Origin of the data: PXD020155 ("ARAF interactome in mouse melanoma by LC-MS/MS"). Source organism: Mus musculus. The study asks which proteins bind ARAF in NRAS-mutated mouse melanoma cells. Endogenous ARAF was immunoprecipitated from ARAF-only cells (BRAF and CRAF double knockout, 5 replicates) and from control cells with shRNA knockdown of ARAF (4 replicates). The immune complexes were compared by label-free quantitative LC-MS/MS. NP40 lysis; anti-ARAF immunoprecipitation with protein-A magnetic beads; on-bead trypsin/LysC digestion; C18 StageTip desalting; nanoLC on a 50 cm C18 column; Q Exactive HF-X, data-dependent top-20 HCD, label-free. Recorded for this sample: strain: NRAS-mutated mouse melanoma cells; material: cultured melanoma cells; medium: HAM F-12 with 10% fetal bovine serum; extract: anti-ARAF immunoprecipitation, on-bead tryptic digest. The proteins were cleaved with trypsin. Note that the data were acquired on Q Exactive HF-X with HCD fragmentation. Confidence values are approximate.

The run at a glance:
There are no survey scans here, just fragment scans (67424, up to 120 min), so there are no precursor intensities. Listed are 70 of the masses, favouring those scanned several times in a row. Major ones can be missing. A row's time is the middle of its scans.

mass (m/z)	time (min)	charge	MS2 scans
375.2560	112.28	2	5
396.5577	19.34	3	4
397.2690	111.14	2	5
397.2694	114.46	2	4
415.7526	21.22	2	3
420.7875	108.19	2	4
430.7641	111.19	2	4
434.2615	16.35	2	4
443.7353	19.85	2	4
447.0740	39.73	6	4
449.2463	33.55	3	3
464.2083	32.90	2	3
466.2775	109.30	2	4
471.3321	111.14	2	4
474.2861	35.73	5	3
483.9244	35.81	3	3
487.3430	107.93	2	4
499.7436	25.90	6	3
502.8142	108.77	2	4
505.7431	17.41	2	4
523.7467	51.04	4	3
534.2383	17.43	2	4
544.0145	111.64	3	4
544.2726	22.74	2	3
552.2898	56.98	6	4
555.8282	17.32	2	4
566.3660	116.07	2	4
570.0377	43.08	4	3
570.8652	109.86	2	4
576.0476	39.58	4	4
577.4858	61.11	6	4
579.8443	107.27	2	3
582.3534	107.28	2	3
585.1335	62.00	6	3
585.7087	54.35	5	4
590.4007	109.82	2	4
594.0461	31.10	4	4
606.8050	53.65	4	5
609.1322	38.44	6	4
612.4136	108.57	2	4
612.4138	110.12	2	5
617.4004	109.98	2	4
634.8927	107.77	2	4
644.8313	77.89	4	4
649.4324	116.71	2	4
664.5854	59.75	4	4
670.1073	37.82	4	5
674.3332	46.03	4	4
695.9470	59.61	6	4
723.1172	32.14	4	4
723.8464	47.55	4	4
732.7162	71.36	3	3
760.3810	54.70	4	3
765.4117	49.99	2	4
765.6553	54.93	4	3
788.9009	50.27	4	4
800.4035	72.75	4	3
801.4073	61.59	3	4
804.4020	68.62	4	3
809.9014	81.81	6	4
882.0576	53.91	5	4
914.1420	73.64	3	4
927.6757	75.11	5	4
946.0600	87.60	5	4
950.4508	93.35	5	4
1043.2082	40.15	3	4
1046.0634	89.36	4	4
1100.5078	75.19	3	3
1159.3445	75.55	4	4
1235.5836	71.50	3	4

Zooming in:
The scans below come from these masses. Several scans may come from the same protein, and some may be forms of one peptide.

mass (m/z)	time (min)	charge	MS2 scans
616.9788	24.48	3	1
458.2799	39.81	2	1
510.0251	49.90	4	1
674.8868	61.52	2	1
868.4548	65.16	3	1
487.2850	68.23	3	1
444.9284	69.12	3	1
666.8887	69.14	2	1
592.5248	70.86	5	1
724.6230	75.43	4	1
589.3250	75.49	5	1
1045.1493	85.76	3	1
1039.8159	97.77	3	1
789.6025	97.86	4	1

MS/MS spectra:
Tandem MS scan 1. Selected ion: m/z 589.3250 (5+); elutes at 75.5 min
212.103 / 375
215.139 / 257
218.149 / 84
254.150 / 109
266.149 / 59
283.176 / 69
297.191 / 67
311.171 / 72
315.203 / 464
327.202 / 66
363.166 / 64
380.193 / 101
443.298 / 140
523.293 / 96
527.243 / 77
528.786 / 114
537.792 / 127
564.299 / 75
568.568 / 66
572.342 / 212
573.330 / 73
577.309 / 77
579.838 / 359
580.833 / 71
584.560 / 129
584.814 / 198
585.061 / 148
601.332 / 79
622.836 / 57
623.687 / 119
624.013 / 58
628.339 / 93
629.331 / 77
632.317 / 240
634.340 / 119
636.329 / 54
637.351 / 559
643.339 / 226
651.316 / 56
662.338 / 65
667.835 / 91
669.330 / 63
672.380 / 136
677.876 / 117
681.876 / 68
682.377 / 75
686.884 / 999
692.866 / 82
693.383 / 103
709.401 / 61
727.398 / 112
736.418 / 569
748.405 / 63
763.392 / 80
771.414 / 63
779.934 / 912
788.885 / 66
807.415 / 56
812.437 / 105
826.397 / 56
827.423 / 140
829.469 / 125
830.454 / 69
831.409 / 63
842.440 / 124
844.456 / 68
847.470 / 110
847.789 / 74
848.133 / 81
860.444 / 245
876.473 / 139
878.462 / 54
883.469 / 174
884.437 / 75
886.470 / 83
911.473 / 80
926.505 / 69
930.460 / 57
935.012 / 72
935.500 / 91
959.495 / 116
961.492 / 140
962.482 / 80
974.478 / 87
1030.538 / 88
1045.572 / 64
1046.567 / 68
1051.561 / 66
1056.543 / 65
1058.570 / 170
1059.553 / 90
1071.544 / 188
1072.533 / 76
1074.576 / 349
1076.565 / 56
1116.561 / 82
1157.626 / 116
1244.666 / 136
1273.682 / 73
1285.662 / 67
What it could be:
1. LTGMAFRVPTPNVSVVDLTCRLEKPAK, almost certain, 99%
Assigned peaks:
212.10: int. PN
215.14: b2
218.15: y2
254.15: b3-H2O
297.19: y3-H2O
311.17: int. PNV
315.20: y3
443.30: y4
523.29: y9^2+
528.79: b10-H2O^2+
537.79: b10^2+
572.34: y5
577.31: b11-H2O^2+
579.84: y10^2+
623.69: y17^3+
628.34: y11-H2O^2+
634.34: b12-H2O^2+
637.35: y11^2+
643.34: b12^2+
677.88: y12-H2O^2+
686.88: y12^2+
692.87: b13^2+
736.42: y13^2+
771.41: y14-NH3^2+
779.93: y14^2+
829.47: y15^2+
847.47: y23^3+
876.47: b8
926.51: y17-NH3^2+
935.01: y17^2+
1045.57: y9
1046.57: y9 isotope
1074.58: b10
1273.68: y11
1285.66: b12

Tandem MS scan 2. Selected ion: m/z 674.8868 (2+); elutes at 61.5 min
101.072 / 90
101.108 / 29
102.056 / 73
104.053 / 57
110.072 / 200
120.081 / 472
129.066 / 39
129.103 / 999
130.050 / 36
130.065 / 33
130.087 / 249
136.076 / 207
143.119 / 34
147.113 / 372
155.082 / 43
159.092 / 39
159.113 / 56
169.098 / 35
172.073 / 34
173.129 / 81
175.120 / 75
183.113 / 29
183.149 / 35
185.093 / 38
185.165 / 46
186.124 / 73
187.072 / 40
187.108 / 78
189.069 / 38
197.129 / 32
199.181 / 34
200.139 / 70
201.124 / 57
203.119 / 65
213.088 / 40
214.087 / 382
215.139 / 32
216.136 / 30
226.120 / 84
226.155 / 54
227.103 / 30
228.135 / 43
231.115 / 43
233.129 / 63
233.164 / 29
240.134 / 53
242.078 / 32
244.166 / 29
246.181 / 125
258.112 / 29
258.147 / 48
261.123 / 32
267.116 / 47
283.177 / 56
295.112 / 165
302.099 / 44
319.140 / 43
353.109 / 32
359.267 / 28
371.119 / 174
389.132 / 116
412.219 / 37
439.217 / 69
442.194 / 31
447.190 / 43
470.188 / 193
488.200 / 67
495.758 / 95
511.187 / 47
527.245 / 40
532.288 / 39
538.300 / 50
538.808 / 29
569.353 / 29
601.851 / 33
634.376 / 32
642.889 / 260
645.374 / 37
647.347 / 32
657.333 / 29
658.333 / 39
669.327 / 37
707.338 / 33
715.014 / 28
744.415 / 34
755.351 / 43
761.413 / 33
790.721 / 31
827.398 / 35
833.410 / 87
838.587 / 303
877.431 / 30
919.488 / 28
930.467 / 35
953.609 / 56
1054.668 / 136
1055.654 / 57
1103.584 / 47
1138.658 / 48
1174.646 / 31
What it could be:
1. FM[Oxidation]TDPIRILVK, almost certain, 99%
Assigned peaks:
101.11: K immonium
104.05: M immonium
120.08: F immonium
129.10: y1-H2O
130.09: y1-NH3
147.11: y1
231.12: b2-CH4SO
246.18: y2
267.12: a2
295.11: b2
359.27: y3
439.22: b7^2+
447.19: b4-CH4SO
495.76: b8^2+
511.19: b4
642.89: prec-CH4SO^2+
838.59: y7
877.43: b7
953.61: y8
1054.67: y9
1103.58: b9
1138.66: b10-CH4SO

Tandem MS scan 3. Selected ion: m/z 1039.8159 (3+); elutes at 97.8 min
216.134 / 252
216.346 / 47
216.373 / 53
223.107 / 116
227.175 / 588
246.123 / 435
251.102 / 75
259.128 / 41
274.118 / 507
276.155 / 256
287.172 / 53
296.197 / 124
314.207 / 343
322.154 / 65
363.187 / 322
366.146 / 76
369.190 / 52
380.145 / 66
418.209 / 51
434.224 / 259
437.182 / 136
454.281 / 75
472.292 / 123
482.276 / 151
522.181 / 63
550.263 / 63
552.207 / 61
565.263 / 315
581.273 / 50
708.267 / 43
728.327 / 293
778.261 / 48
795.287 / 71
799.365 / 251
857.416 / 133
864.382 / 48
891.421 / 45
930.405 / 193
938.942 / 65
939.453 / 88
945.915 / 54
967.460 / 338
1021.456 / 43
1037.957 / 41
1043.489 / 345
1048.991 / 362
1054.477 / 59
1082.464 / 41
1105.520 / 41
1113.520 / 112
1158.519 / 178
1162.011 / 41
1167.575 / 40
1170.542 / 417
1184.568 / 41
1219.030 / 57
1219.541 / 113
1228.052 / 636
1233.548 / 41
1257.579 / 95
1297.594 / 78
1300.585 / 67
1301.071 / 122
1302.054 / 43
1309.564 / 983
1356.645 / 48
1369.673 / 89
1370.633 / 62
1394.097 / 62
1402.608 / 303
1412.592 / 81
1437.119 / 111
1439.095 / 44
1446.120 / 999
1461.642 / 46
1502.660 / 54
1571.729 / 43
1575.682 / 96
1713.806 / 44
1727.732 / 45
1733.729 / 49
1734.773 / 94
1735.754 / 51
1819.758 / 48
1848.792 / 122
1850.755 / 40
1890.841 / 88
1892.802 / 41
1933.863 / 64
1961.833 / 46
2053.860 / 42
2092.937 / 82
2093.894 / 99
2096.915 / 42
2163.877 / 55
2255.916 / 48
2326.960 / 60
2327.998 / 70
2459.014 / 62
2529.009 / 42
What it could be:
1. LISWYDNEYGYSNRVVDLMAYMASKE, almost certain, 99%
Assigned peaks:
216.13: int. SK
223.11: int. YS-CO
227.18: b2
246.12: int. SW-CO
251.10: int. YS
259.13: y2-NH3
274.12: int. SW
276.16: y2
287.17: int. ASK
296.20: b3-H2O
314.21: b3
363.19: y3
366.15: int. MAY
418.21: int. MASK
434.22: y4
437.18: int. SWY
482.28: b4-H2O
522.18: int. YDNE
550.26: int. ISWY
552.21: int. SWYD
565.26: y5
728.33: y6
799.37: y7
857.42: y15^2+
930.41: y8
938.94: y16^2+
967.46: y17^2+
1021.46: b8
1043.49: y9
1048.99: y18^2+
1113.52: y19^2+
1158.52: y10
1162.01: y20-NH3^2+
1170.54: y20^2+
1219.03: y21-H2O^2+
1219.54: y21-NH3^2+
1228.05: y21^2+
1257.58: y11
1300.59: y22-H2O^2+
1301.07: y22-NH3^2+
1309.56: y22^2+
1356.65: y12
1394.10: y23-NH3^2+
1402.61: y23^2+
1437.12: y24-H2O^2+
1446.12: y24^2+
1502.66: y25^2+
1713.81: y15

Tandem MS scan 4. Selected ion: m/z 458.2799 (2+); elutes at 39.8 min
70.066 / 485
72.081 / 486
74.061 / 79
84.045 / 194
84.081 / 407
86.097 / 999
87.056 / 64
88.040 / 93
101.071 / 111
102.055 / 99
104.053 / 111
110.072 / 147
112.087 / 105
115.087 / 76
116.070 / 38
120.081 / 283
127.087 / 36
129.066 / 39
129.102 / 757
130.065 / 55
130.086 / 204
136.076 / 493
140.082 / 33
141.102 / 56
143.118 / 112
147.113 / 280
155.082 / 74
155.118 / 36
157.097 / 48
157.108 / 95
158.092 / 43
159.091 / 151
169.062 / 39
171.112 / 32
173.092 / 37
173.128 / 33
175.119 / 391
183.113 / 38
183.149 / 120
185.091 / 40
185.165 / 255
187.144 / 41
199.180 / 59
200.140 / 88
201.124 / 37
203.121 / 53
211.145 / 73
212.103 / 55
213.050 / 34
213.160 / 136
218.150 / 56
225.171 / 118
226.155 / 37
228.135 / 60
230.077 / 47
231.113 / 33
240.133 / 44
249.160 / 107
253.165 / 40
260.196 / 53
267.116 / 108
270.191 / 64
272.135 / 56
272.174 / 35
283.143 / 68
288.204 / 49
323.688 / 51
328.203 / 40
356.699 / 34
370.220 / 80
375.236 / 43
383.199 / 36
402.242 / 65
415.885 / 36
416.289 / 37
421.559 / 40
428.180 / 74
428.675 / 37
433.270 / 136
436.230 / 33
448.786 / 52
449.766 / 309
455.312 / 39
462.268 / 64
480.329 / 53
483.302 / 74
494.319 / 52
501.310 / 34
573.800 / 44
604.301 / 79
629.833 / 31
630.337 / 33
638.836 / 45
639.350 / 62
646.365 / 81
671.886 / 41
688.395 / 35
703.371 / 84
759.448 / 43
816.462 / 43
What it could be:
1. RLPIFNR, more likely than not, 65%
Assigned peaks:
70.07: P immonium
86.10: L/I immonium
87.06: N immonium
112.09: R-NH3 immonium
120.08: F immonium
157.11: y1-H2O
158.09: y1-NH3
175.12: y1
253.17: b2-NH3
270.19: b2
272.14: y2-NH3
323.69: y5^2+
436.23: y3
449.77: prec-NH3^2+
480.33: b4
646.37: y5
759.45: y6

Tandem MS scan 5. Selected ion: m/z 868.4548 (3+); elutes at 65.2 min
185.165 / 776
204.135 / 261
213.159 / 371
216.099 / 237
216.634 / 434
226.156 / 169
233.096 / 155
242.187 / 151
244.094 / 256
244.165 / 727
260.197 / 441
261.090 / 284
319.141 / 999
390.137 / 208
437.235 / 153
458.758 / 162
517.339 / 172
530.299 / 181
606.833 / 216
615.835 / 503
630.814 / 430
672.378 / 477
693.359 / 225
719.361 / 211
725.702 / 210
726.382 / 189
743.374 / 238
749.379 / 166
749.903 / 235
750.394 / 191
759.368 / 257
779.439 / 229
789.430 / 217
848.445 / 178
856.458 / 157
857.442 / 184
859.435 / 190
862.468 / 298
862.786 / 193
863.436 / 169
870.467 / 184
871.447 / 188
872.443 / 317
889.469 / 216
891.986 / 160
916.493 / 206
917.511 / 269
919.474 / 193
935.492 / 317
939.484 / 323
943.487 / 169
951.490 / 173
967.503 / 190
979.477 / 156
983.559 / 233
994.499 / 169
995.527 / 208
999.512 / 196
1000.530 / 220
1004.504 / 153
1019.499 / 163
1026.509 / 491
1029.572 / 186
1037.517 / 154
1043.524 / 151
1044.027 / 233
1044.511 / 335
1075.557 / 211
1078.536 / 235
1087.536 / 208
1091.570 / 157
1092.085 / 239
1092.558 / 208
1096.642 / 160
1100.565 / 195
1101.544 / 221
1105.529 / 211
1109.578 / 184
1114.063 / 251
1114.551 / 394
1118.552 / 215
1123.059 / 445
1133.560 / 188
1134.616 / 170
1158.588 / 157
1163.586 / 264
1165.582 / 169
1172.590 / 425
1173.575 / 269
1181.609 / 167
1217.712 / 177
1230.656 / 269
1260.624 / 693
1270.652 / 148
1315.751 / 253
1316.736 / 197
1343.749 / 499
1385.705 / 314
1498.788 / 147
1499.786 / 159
What it could be:
1. [Gln->pyro-Glu]-QELGRVIHLSNLPHSGYSDSAVLK, almost certain, 99%
Assigned peaks:
242.19: y2-H2O
260.20: y2
458.76: b8^2+
517.34: y5
606.83: b11-H2O^2+
615.84: b11^2+
630.81: y12^2+
672.38: b12^2+
779.44: b7
789.43: b14^2+
862.47: prec-H2O^3+
862.79: prec-NH3^3+
916.49: b8
939.48: y9
1026.51: y10
1029.57: b9
1044.03: b19^2+
1078.54: b20-H2O^2+
1087.54: b20^2+
1114.06: b21-H2O^2+
1114.55: b21-NH3^2+
1123.06: b21^2+
1163.59: y11
1172.59: b22^2+
1230.66: b11
1260.62: y12
1315.75: a12
1343.75: b12

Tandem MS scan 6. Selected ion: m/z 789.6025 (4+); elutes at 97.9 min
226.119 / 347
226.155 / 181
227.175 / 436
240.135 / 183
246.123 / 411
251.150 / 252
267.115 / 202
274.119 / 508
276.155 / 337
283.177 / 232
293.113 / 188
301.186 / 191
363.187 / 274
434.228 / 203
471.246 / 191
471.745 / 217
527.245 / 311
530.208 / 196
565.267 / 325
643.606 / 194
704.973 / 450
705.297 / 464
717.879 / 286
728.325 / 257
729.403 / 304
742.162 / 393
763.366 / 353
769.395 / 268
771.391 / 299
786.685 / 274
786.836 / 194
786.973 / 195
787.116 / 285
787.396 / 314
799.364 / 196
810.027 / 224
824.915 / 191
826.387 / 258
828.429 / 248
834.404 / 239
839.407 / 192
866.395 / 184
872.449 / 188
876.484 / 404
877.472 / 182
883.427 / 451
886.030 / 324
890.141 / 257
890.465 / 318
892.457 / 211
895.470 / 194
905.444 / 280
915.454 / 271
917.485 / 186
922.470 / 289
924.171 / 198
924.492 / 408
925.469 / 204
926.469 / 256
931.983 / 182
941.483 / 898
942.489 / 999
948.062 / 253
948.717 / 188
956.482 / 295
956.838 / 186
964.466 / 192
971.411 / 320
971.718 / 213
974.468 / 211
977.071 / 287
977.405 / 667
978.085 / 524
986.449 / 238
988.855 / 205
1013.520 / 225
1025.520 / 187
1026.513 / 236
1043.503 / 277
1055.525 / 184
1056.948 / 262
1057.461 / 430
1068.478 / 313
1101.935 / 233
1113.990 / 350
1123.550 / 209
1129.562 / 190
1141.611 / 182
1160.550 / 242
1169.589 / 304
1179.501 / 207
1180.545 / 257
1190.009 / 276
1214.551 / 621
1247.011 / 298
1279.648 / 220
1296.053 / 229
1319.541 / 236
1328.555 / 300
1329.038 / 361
What it could be:
1. LISWYDNEYGYSNRVVDLMAYMASKE and a potassium ion in place of a proton (+37.956 Da), position not fixed by the fragments, about even, 40%
Assigned peaks:
227.18: b2
276.16: y2
363.19: y3
434.23: y4
565.27: y5
728.33: y6
799.36: y7
886.03: y22^3+
948.06: y23^3+
977.07: y24^3+
977.41: y24^3+ isotope
1043.50: y9
1056.95: b17^2+
1214.55: b20^2+
1247.01: y21^2+
1296.05: b21^2+
1319.54: y22-H2O^2+
1328.56: y22^2+

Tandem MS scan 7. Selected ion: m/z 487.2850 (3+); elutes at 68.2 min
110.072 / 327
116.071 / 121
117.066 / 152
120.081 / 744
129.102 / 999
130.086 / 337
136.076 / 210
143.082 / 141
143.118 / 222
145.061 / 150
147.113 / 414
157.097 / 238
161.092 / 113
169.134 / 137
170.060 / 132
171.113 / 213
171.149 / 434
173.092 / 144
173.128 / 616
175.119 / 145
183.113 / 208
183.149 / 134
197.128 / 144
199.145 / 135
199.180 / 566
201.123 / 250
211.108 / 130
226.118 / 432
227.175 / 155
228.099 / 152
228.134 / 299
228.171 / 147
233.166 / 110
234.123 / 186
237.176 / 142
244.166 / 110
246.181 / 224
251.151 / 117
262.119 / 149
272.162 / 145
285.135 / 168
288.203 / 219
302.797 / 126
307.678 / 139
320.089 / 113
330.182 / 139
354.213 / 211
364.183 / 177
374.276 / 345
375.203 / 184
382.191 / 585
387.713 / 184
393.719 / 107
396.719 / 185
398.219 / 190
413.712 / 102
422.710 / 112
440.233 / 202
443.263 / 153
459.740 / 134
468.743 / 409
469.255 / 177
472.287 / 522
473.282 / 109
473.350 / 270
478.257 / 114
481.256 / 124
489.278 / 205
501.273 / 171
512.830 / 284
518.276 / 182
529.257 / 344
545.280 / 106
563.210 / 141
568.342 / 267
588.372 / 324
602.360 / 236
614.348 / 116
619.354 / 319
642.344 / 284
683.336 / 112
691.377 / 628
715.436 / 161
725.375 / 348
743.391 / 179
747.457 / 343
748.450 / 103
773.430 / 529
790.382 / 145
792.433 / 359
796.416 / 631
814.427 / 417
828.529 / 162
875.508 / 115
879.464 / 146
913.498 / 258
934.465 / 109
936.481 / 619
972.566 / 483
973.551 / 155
What it could be:
1. LNFLPQKFPSLR, highly likely, 90%
Assigned peaks:
120.08: F immonium
175.12: y1
211.11: b2-NH3
228.13: b2
288.20: y2
375.20: b3
472.29: y4
619.35: y5
747.46: y6
875.51: y7
972.57: y8
Likely also present: MLHFLTAVVGSTCDVKVK [z=4] - y1 147.11, y2 246.18, y3 374.28, b3 382.19, b4 529.26, y5 588.37, b5 642.34, y6 691.38, b6 743.39, y7 792.43, b7 814.43, y8 879.46, b8 913.50, y9 936.48

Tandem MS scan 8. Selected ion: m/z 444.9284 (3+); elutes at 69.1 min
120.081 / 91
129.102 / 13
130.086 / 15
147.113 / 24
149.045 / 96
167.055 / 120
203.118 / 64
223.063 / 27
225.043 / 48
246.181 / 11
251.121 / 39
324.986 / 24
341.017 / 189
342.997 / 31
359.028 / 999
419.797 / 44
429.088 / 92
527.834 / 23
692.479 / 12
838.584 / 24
Relative to scan 2, the neutral mass is about 16.00 Da lighter. Recurring here: that scan's y1, y2 and y7.
What it could be:
1. FMTDPIRILVK, highly likely, 90%
Assigned peaks:
120.08: F immonium
129.10: y1-H2O
130.09: y1-NH3
147.11: y1
246.18: y2
251.12: a2
419.80: y7^2+
527.83: y9^2+
838.58: y7

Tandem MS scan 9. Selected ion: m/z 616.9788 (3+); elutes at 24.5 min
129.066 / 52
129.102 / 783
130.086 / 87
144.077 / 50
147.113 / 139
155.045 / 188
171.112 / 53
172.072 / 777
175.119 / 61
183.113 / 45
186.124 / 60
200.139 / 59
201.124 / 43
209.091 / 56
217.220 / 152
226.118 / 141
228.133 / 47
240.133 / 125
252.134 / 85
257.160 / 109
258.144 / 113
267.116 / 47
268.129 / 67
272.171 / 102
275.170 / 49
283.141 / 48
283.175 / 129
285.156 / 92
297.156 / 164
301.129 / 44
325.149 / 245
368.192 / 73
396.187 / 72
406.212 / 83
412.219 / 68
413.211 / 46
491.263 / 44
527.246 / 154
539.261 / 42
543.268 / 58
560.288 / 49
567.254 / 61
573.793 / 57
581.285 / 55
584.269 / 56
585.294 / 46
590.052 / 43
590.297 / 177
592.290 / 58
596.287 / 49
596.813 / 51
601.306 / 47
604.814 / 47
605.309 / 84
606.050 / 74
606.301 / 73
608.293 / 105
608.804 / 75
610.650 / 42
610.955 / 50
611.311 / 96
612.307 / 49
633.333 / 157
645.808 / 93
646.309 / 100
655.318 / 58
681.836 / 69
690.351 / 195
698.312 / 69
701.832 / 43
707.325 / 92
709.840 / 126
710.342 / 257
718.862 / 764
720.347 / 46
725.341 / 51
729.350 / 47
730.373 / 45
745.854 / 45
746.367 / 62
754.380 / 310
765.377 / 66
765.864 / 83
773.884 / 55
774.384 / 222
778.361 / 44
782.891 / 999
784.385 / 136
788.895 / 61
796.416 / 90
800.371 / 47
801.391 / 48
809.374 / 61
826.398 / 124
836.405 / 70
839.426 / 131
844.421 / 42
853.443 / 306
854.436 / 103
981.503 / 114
What it could be:
1. GNLGAGNGNLQGPRHMQK, almost certain, 99%
Assigned peaks:
129.07: int. GA
129.10: y1-H2O
130.09: y1-NH3
144.08: a2
147.11: y1
155.05: b2-NH3
171.11: int. LG
172.07: b2
200.14: int. NL-CO
228.13: int. NL
257.16: a3
258.14: y2-NH3
268.13: b3-NH3
275.17: y2
283.14: int. QGP
285.16: b3
325.15: b4-NH3
396.19: b5-NH3
406.21: y3
413.21: b5
491.26: y8^2+
543.27: y4
567.25: b7-NH3
584.27: b7
604.81: y10^2+
611.31: prec-NH3^3+
633.33: y11^2+
681.84: y12-NH3^2+
690.35: y12^2+
710.34: y13-NH3^2+
718.86: y13^2+
745.85: y14-NH3^2+
754.38: y14^2+
774.38: y15-NH3^2+
782.89: y15^2+
796.42: y6
836.41: y7-NH3
839.43: y16^2+
853.44: y7
981.50: y8

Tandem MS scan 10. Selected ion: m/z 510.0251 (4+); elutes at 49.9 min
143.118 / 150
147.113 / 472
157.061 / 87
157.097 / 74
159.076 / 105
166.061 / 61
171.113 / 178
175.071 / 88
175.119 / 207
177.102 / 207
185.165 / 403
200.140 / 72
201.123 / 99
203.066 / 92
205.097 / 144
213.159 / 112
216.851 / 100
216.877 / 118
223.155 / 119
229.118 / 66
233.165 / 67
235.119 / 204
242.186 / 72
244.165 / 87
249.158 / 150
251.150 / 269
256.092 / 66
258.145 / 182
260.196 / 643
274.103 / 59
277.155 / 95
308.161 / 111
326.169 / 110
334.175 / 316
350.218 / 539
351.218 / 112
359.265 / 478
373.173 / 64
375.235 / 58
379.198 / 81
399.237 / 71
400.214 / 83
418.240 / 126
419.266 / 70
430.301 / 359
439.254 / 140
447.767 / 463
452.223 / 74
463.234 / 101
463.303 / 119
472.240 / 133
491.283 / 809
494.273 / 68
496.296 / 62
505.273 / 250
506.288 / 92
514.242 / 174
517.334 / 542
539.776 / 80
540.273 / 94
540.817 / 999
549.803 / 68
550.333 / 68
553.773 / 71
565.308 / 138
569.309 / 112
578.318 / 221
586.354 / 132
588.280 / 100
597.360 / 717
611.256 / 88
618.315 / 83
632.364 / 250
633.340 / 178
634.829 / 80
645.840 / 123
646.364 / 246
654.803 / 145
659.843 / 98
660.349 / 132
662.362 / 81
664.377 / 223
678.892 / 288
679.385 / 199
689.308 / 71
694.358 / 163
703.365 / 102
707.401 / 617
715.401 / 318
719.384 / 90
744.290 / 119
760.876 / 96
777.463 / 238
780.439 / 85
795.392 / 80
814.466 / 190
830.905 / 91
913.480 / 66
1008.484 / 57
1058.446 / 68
Compared with scan 5, the neutral mass is about 566.27 Da lighter. Shared peaks include scan 5's y2 and y5. Shifted by that mass, divided by the ion's charge: that scan's b8 to 350.22 (b3 here), b9 to 463.30 (b4 here), b11 to 664.38 (b6 here), b12 to 777.46 (b7 here), b14^2+ to 506.29 (b9^2+ here).
What it could be:
1. VIHLSNLPHSGYSDSAVLK, almost certain, 99%
Assigned peaks:
147.11: y1
185.17: a2
213.16: b2
242.19: y2-H2O
256.09: int. DSA-H2O
258.15: int. SAV
260.20: y2
274.10: int. DSA
350.22: b3
359.27: y3
373.17: int. DSAV
430.30: y4
452.22: int. HLSN
463.30: b4
506.29: b9^2+
517.33: y5
549.80: b10^2+
550.33: b5
569.31: b11-H2O^2+
578.32: b11^2+
632.36: y6
646.36: b6-H2O
659.84: b12^2+
660.35: b12^2+ isotope
664.38: b6
694.36: b13-H2O^2+
703.37: b13^2+
719.38: y7
760.88: b14^2+
777.46: b7
795.39: b15-H2O^2+
830.91: b16-H2O^2+
1008.48: y10-H2O

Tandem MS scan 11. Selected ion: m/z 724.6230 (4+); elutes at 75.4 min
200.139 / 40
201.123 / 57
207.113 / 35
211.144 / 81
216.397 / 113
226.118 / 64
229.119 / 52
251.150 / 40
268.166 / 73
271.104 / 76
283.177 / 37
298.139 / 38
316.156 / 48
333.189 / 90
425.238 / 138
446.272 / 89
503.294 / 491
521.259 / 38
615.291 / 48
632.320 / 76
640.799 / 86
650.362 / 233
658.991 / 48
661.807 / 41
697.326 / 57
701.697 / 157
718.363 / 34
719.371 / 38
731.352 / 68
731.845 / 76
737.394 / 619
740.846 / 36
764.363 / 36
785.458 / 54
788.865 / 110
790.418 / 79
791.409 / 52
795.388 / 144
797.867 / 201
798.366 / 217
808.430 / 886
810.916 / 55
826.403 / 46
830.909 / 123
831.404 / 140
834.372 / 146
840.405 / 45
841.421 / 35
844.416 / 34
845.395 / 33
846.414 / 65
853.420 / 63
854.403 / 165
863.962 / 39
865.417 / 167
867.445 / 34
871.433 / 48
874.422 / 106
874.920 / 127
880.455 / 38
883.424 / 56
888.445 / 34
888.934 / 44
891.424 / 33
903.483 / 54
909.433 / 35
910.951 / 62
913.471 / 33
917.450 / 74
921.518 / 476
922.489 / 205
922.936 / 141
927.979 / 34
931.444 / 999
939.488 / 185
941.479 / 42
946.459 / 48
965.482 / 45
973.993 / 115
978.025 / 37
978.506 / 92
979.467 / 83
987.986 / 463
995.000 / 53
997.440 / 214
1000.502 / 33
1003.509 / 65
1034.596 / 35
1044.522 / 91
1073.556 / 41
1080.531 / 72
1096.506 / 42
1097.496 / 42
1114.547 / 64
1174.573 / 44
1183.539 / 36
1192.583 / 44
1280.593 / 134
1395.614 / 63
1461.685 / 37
What it could be:
1. GPLPLSSQHRGDTDQASNILASFGLSAR, almost certain, 99%
Assigned peaks:
201.12: int. LS
211.14: int. PL
268.17: b3
333.19: y3
446.27: y4
503.29: y5
650.36: y6
658.99: b19^3+
731.35: b14^2+
737.39: y7
790.42: y8-H2O
791.41: y8-NH3
795.39: b15^2+
808.43: y8
830.91: b16^2+
831.40: b16^2+ isotope
844.42: y24^3+
865.42: b17-H2O^2+
874.42: b17^2+
874.92: y17-NH3^2+
921.52: y9
922.94: b18-NH3^2+
931.44: b18^2+
979.47: b19-NH3^2+
987.99: b19^2+
1034.60: y10
1044.52: b20^2+
1114.55: b22-H2O^2+

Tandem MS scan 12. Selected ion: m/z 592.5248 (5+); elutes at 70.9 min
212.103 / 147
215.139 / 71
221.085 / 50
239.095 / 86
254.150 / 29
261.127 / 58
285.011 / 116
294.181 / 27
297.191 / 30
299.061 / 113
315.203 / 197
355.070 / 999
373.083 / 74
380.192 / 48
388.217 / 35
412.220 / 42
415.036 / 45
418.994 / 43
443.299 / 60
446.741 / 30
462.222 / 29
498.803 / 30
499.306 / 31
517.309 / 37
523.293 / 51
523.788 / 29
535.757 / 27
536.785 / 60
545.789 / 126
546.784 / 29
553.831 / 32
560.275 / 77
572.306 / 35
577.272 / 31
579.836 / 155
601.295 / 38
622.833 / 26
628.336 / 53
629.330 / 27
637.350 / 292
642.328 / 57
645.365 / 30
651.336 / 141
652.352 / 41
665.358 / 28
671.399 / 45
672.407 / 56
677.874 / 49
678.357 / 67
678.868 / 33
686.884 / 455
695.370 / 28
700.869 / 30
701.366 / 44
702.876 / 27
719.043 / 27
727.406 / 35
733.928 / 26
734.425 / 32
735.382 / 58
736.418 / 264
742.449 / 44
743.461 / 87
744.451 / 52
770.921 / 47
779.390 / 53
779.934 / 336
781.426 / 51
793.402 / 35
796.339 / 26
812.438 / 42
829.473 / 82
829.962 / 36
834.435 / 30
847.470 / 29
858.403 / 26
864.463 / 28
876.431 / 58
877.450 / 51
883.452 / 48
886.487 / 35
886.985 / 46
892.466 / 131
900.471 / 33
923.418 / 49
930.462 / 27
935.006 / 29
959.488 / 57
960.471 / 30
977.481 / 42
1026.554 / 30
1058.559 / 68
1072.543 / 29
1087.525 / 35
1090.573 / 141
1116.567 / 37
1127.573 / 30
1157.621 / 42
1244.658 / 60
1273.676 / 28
Against scan 1, this peptide measures about 16.00 Da heavier. Shared peaks include that scan's y9^2+, y10^2+, y11^2+, y12^2+, y13^2+, y14^2+, y15^2+ and y23^3+. Moved by the same mass, divided by the ion's charge: that scan's b8 to 892.47, b10 to 1090.57, b10^2+ to 545.79, b12^2+ to 651.34, b13^2+ to 700.87.
What it could be:
1. LTGM[Oxidation]AFRVPTPNVSVVDLTCRLEKPAK, almost certain, 99%
Assigned peaks:
212.10: int. PN
215.14: b2
254.15: b3-H2O
297.19: y3-H2O
315.20: y3
412.22: int. TPNV
443.30: y4
446.74: b8^2+
523.29: y9^2+
536.79: b10-H2O^2+
545.79: b10^2+
579.84: y10^2+
637.35: y11^2+
642.33: b12-H2O^2+
651.34: b12^2+
677.87: y12-H2O^2+
686.88: y12^2+
700.87: b13^2+
701.37: b13^2+ isotope
727.41: y13-H2O^2+
735.38: b14-H2O^2+
736.42: y13^2+
779.93: y14^2+
793.40: b7
829.47: y15^2+
847.47: y23^3+
886.49: y16^2+
886.99: y16^2+ isotope
892.47: b8
1090.57: b10

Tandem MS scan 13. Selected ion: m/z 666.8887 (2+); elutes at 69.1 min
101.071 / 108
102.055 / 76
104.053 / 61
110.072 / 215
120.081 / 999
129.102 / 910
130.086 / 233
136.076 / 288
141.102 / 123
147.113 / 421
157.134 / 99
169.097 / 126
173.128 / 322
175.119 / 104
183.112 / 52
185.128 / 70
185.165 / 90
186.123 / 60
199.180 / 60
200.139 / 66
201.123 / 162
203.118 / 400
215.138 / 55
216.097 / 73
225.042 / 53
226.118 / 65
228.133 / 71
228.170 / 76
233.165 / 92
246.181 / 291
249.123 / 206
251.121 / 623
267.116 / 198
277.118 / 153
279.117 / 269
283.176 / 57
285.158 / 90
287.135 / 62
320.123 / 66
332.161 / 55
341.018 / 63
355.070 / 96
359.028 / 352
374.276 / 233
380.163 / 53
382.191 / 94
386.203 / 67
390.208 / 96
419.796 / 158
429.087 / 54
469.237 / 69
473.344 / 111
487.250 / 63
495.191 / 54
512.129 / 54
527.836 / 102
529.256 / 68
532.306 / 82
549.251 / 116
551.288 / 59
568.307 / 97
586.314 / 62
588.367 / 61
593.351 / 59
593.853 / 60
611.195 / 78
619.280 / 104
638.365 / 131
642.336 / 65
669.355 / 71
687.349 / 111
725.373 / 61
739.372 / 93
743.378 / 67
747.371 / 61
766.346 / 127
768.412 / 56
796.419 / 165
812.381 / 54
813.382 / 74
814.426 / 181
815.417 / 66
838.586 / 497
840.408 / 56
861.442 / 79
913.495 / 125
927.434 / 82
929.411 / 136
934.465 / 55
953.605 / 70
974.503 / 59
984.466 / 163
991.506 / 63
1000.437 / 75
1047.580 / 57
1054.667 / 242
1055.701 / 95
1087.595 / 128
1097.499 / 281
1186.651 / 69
Same neutral mass as scan 8, at another charge and at about the same time. The peaks in common include that scan's y1, y2, y7, y7^2+ and y9^2+.
What it could be:
1. FMTDPIRILVK, almost certain, 99%
Assigned peaks:
104.05: M immonium
120.08: F immonium
129.10: y1-H2O
130.09: y1-NH3
147.11: y1
228.17: y2-H2O
246.18: y2
251.12: a2
279.12: b2
380.16: b3
419.80: y7^2+
495.19: b4
527.84: y9^2+
593.35: y10^2+
593.85: y10^2+ isotope
838.59: y7
953.61: y8
974.50: b8
1054.67: y9
1087.60: b9
1186.65: b10

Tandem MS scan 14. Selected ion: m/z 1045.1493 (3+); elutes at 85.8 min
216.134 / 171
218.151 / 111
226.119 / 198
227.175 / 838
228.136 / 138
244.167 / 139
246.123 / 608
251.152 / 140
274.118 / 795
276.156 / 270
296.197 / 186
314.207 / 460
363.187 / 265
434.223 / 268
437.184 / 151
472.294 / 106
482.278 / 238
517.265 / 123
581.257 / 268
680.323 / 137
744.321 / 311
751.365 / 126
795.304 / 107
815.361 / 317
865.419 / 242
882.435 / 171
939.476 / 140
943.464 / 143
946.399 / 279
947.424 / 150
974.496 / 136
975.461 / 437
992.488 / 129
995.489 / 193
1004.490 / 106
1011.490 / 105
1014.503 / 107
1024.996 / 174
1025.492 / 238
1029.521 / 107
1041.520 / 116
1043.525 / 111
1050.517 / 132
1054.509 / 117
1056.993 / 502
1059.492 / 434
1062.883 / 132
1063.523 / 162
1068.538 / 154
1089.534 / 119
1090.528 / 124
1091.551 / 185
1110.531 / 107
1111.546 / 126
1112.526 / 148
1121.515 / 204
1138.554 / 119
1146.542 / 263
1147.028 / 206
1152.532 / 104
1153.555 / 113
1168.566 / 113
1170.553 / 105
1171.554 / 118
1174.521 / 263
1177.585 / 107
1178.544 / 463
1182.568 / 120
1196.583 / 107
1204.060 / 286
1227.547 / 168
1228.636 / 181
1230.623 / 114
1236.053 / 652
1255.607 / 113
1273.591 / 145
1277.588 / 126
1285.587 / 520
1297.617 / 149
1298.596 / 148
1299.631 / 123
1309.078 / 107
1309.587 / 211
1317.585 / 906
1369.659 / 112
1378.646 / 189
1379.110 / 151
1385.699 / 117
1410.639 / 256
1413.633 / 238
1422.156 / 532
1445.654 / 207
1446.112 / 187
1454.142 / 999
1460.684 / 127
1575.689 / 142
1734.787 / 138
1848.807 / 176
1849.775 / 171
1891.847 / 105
Compared with scan 3, this peptide measures about 16.00 Da heavier. Shared peaks include scan 3's b2, b3, y2, y3 and y4. Moved by the same mass: scan 3's y5 to 581.26, y6 to 744.32, y7 to 815.36, y8 to 946.40, y9 to 1059.49.
What it could be:
1. LISWYDNEYGYSNRVVDLMAYM[Oxidation]ASKE, almost certain, 99%
Assigned peaks:
216.13: int. SK
227.18: b2
246.12: int. SW-CO
274.12: int. SW
276.16: y2
296.20: b3-H2O
314.21: b3
363.19: y3
434.22: y4
437.18: int. SWY
482.28: b4-H2O
517.27: y5-CH4SO
581.26: y5
680.32: y6-CH4SO
744.32: y6
751.37: y7-CH4SO
815.36: y7
865.42: y15^2+
943.46: y17-CH4SO^2+
946.40: y8
975.46: y17^2+
995.49: y9-CH4SO
1025.00: y18-CH4SO^2+
1025.49: y18-CH4SO^2+ isotope
1056.99: y18^2+
1059.49: y9
1112.53: y19-H2O^2+
1121.52: y19^2+
1146.54: y20-CH4SO^2+
1174.52: y10
1178.54: y20^2+
1227.55: y21-NH3^2+
1236.05: y21^2+
1273.59: y11
1285.59: y22-CH4SO^2+
1309.08: y22-NH3^2+
1309.59: y22-NH3^2+ isotope
1317.59: y22^2+
1410.64: y23^2+
1454.14: y24^2+

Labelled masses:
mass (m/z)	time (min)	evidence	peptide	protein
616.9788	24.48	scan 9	GNLGAGNGNLQGPRHMQK	Matr3
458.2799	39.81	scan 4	RLPIFNR (uncertain)	Zfp36, if the peptide is right
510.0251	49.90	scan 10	VIHLSNLPHSGYSDSAVLK	Matr3
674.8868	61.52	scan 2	FM[Oxidation]TDPIRILVK	Eif4a3
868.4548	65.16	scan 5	[Gln->pyro-Glu]-QELGRVIHLSNLPHSGYSDSAVLK	Matr3
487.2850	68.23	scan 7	LNFLPQKFPSLR	Bop1
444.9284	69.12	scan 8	FMTDPIRILVK	Eif4a3
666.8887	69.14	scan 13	FMTDPIRILVK	Eif4a3
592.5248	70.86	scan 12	LTGM[Oxidation]AFRVPTPNVSVVDLTCRLEKPAK	Gapdh
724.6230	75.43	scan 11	GPLPLSSQHRGDTDQASNILASFGLSAR	Matr3
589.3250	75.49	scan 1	LTGMAFRVPTPNVSVVDLTCRLEKPAK	Gapdh
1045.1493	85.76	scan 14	LISWYDNEYGYSNRVVDLMAYM[Oxidation]ASKE	Gapdh
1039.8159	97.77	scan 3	LISWYDNEYGYSNRVVDLMAYMASKE	Gapdh
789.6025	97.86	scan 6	LISWYDNEYGYSNRVVDLMAYMASKE plus a potassium ion in place of a proton (+37.956 Da), site not determined (only a guess)	Gapdh, if the peptide is right

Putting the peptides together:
- Scans 1, 3, 12 and 14: 2 peptides of Glyceraldehyde-3-phosphate dehydrogenase (Gapdh, P16858). These scans cover residues 226-252 and 308-333 of its 333 residues. Scan 6 may belong here too.
- Scans 5, 9, 10 and 11: 4 peptides of Matrin-3 (Matr3, Q8K310). These scans cover residues 93-120, 374-391 and 492-515 of its 846 residues.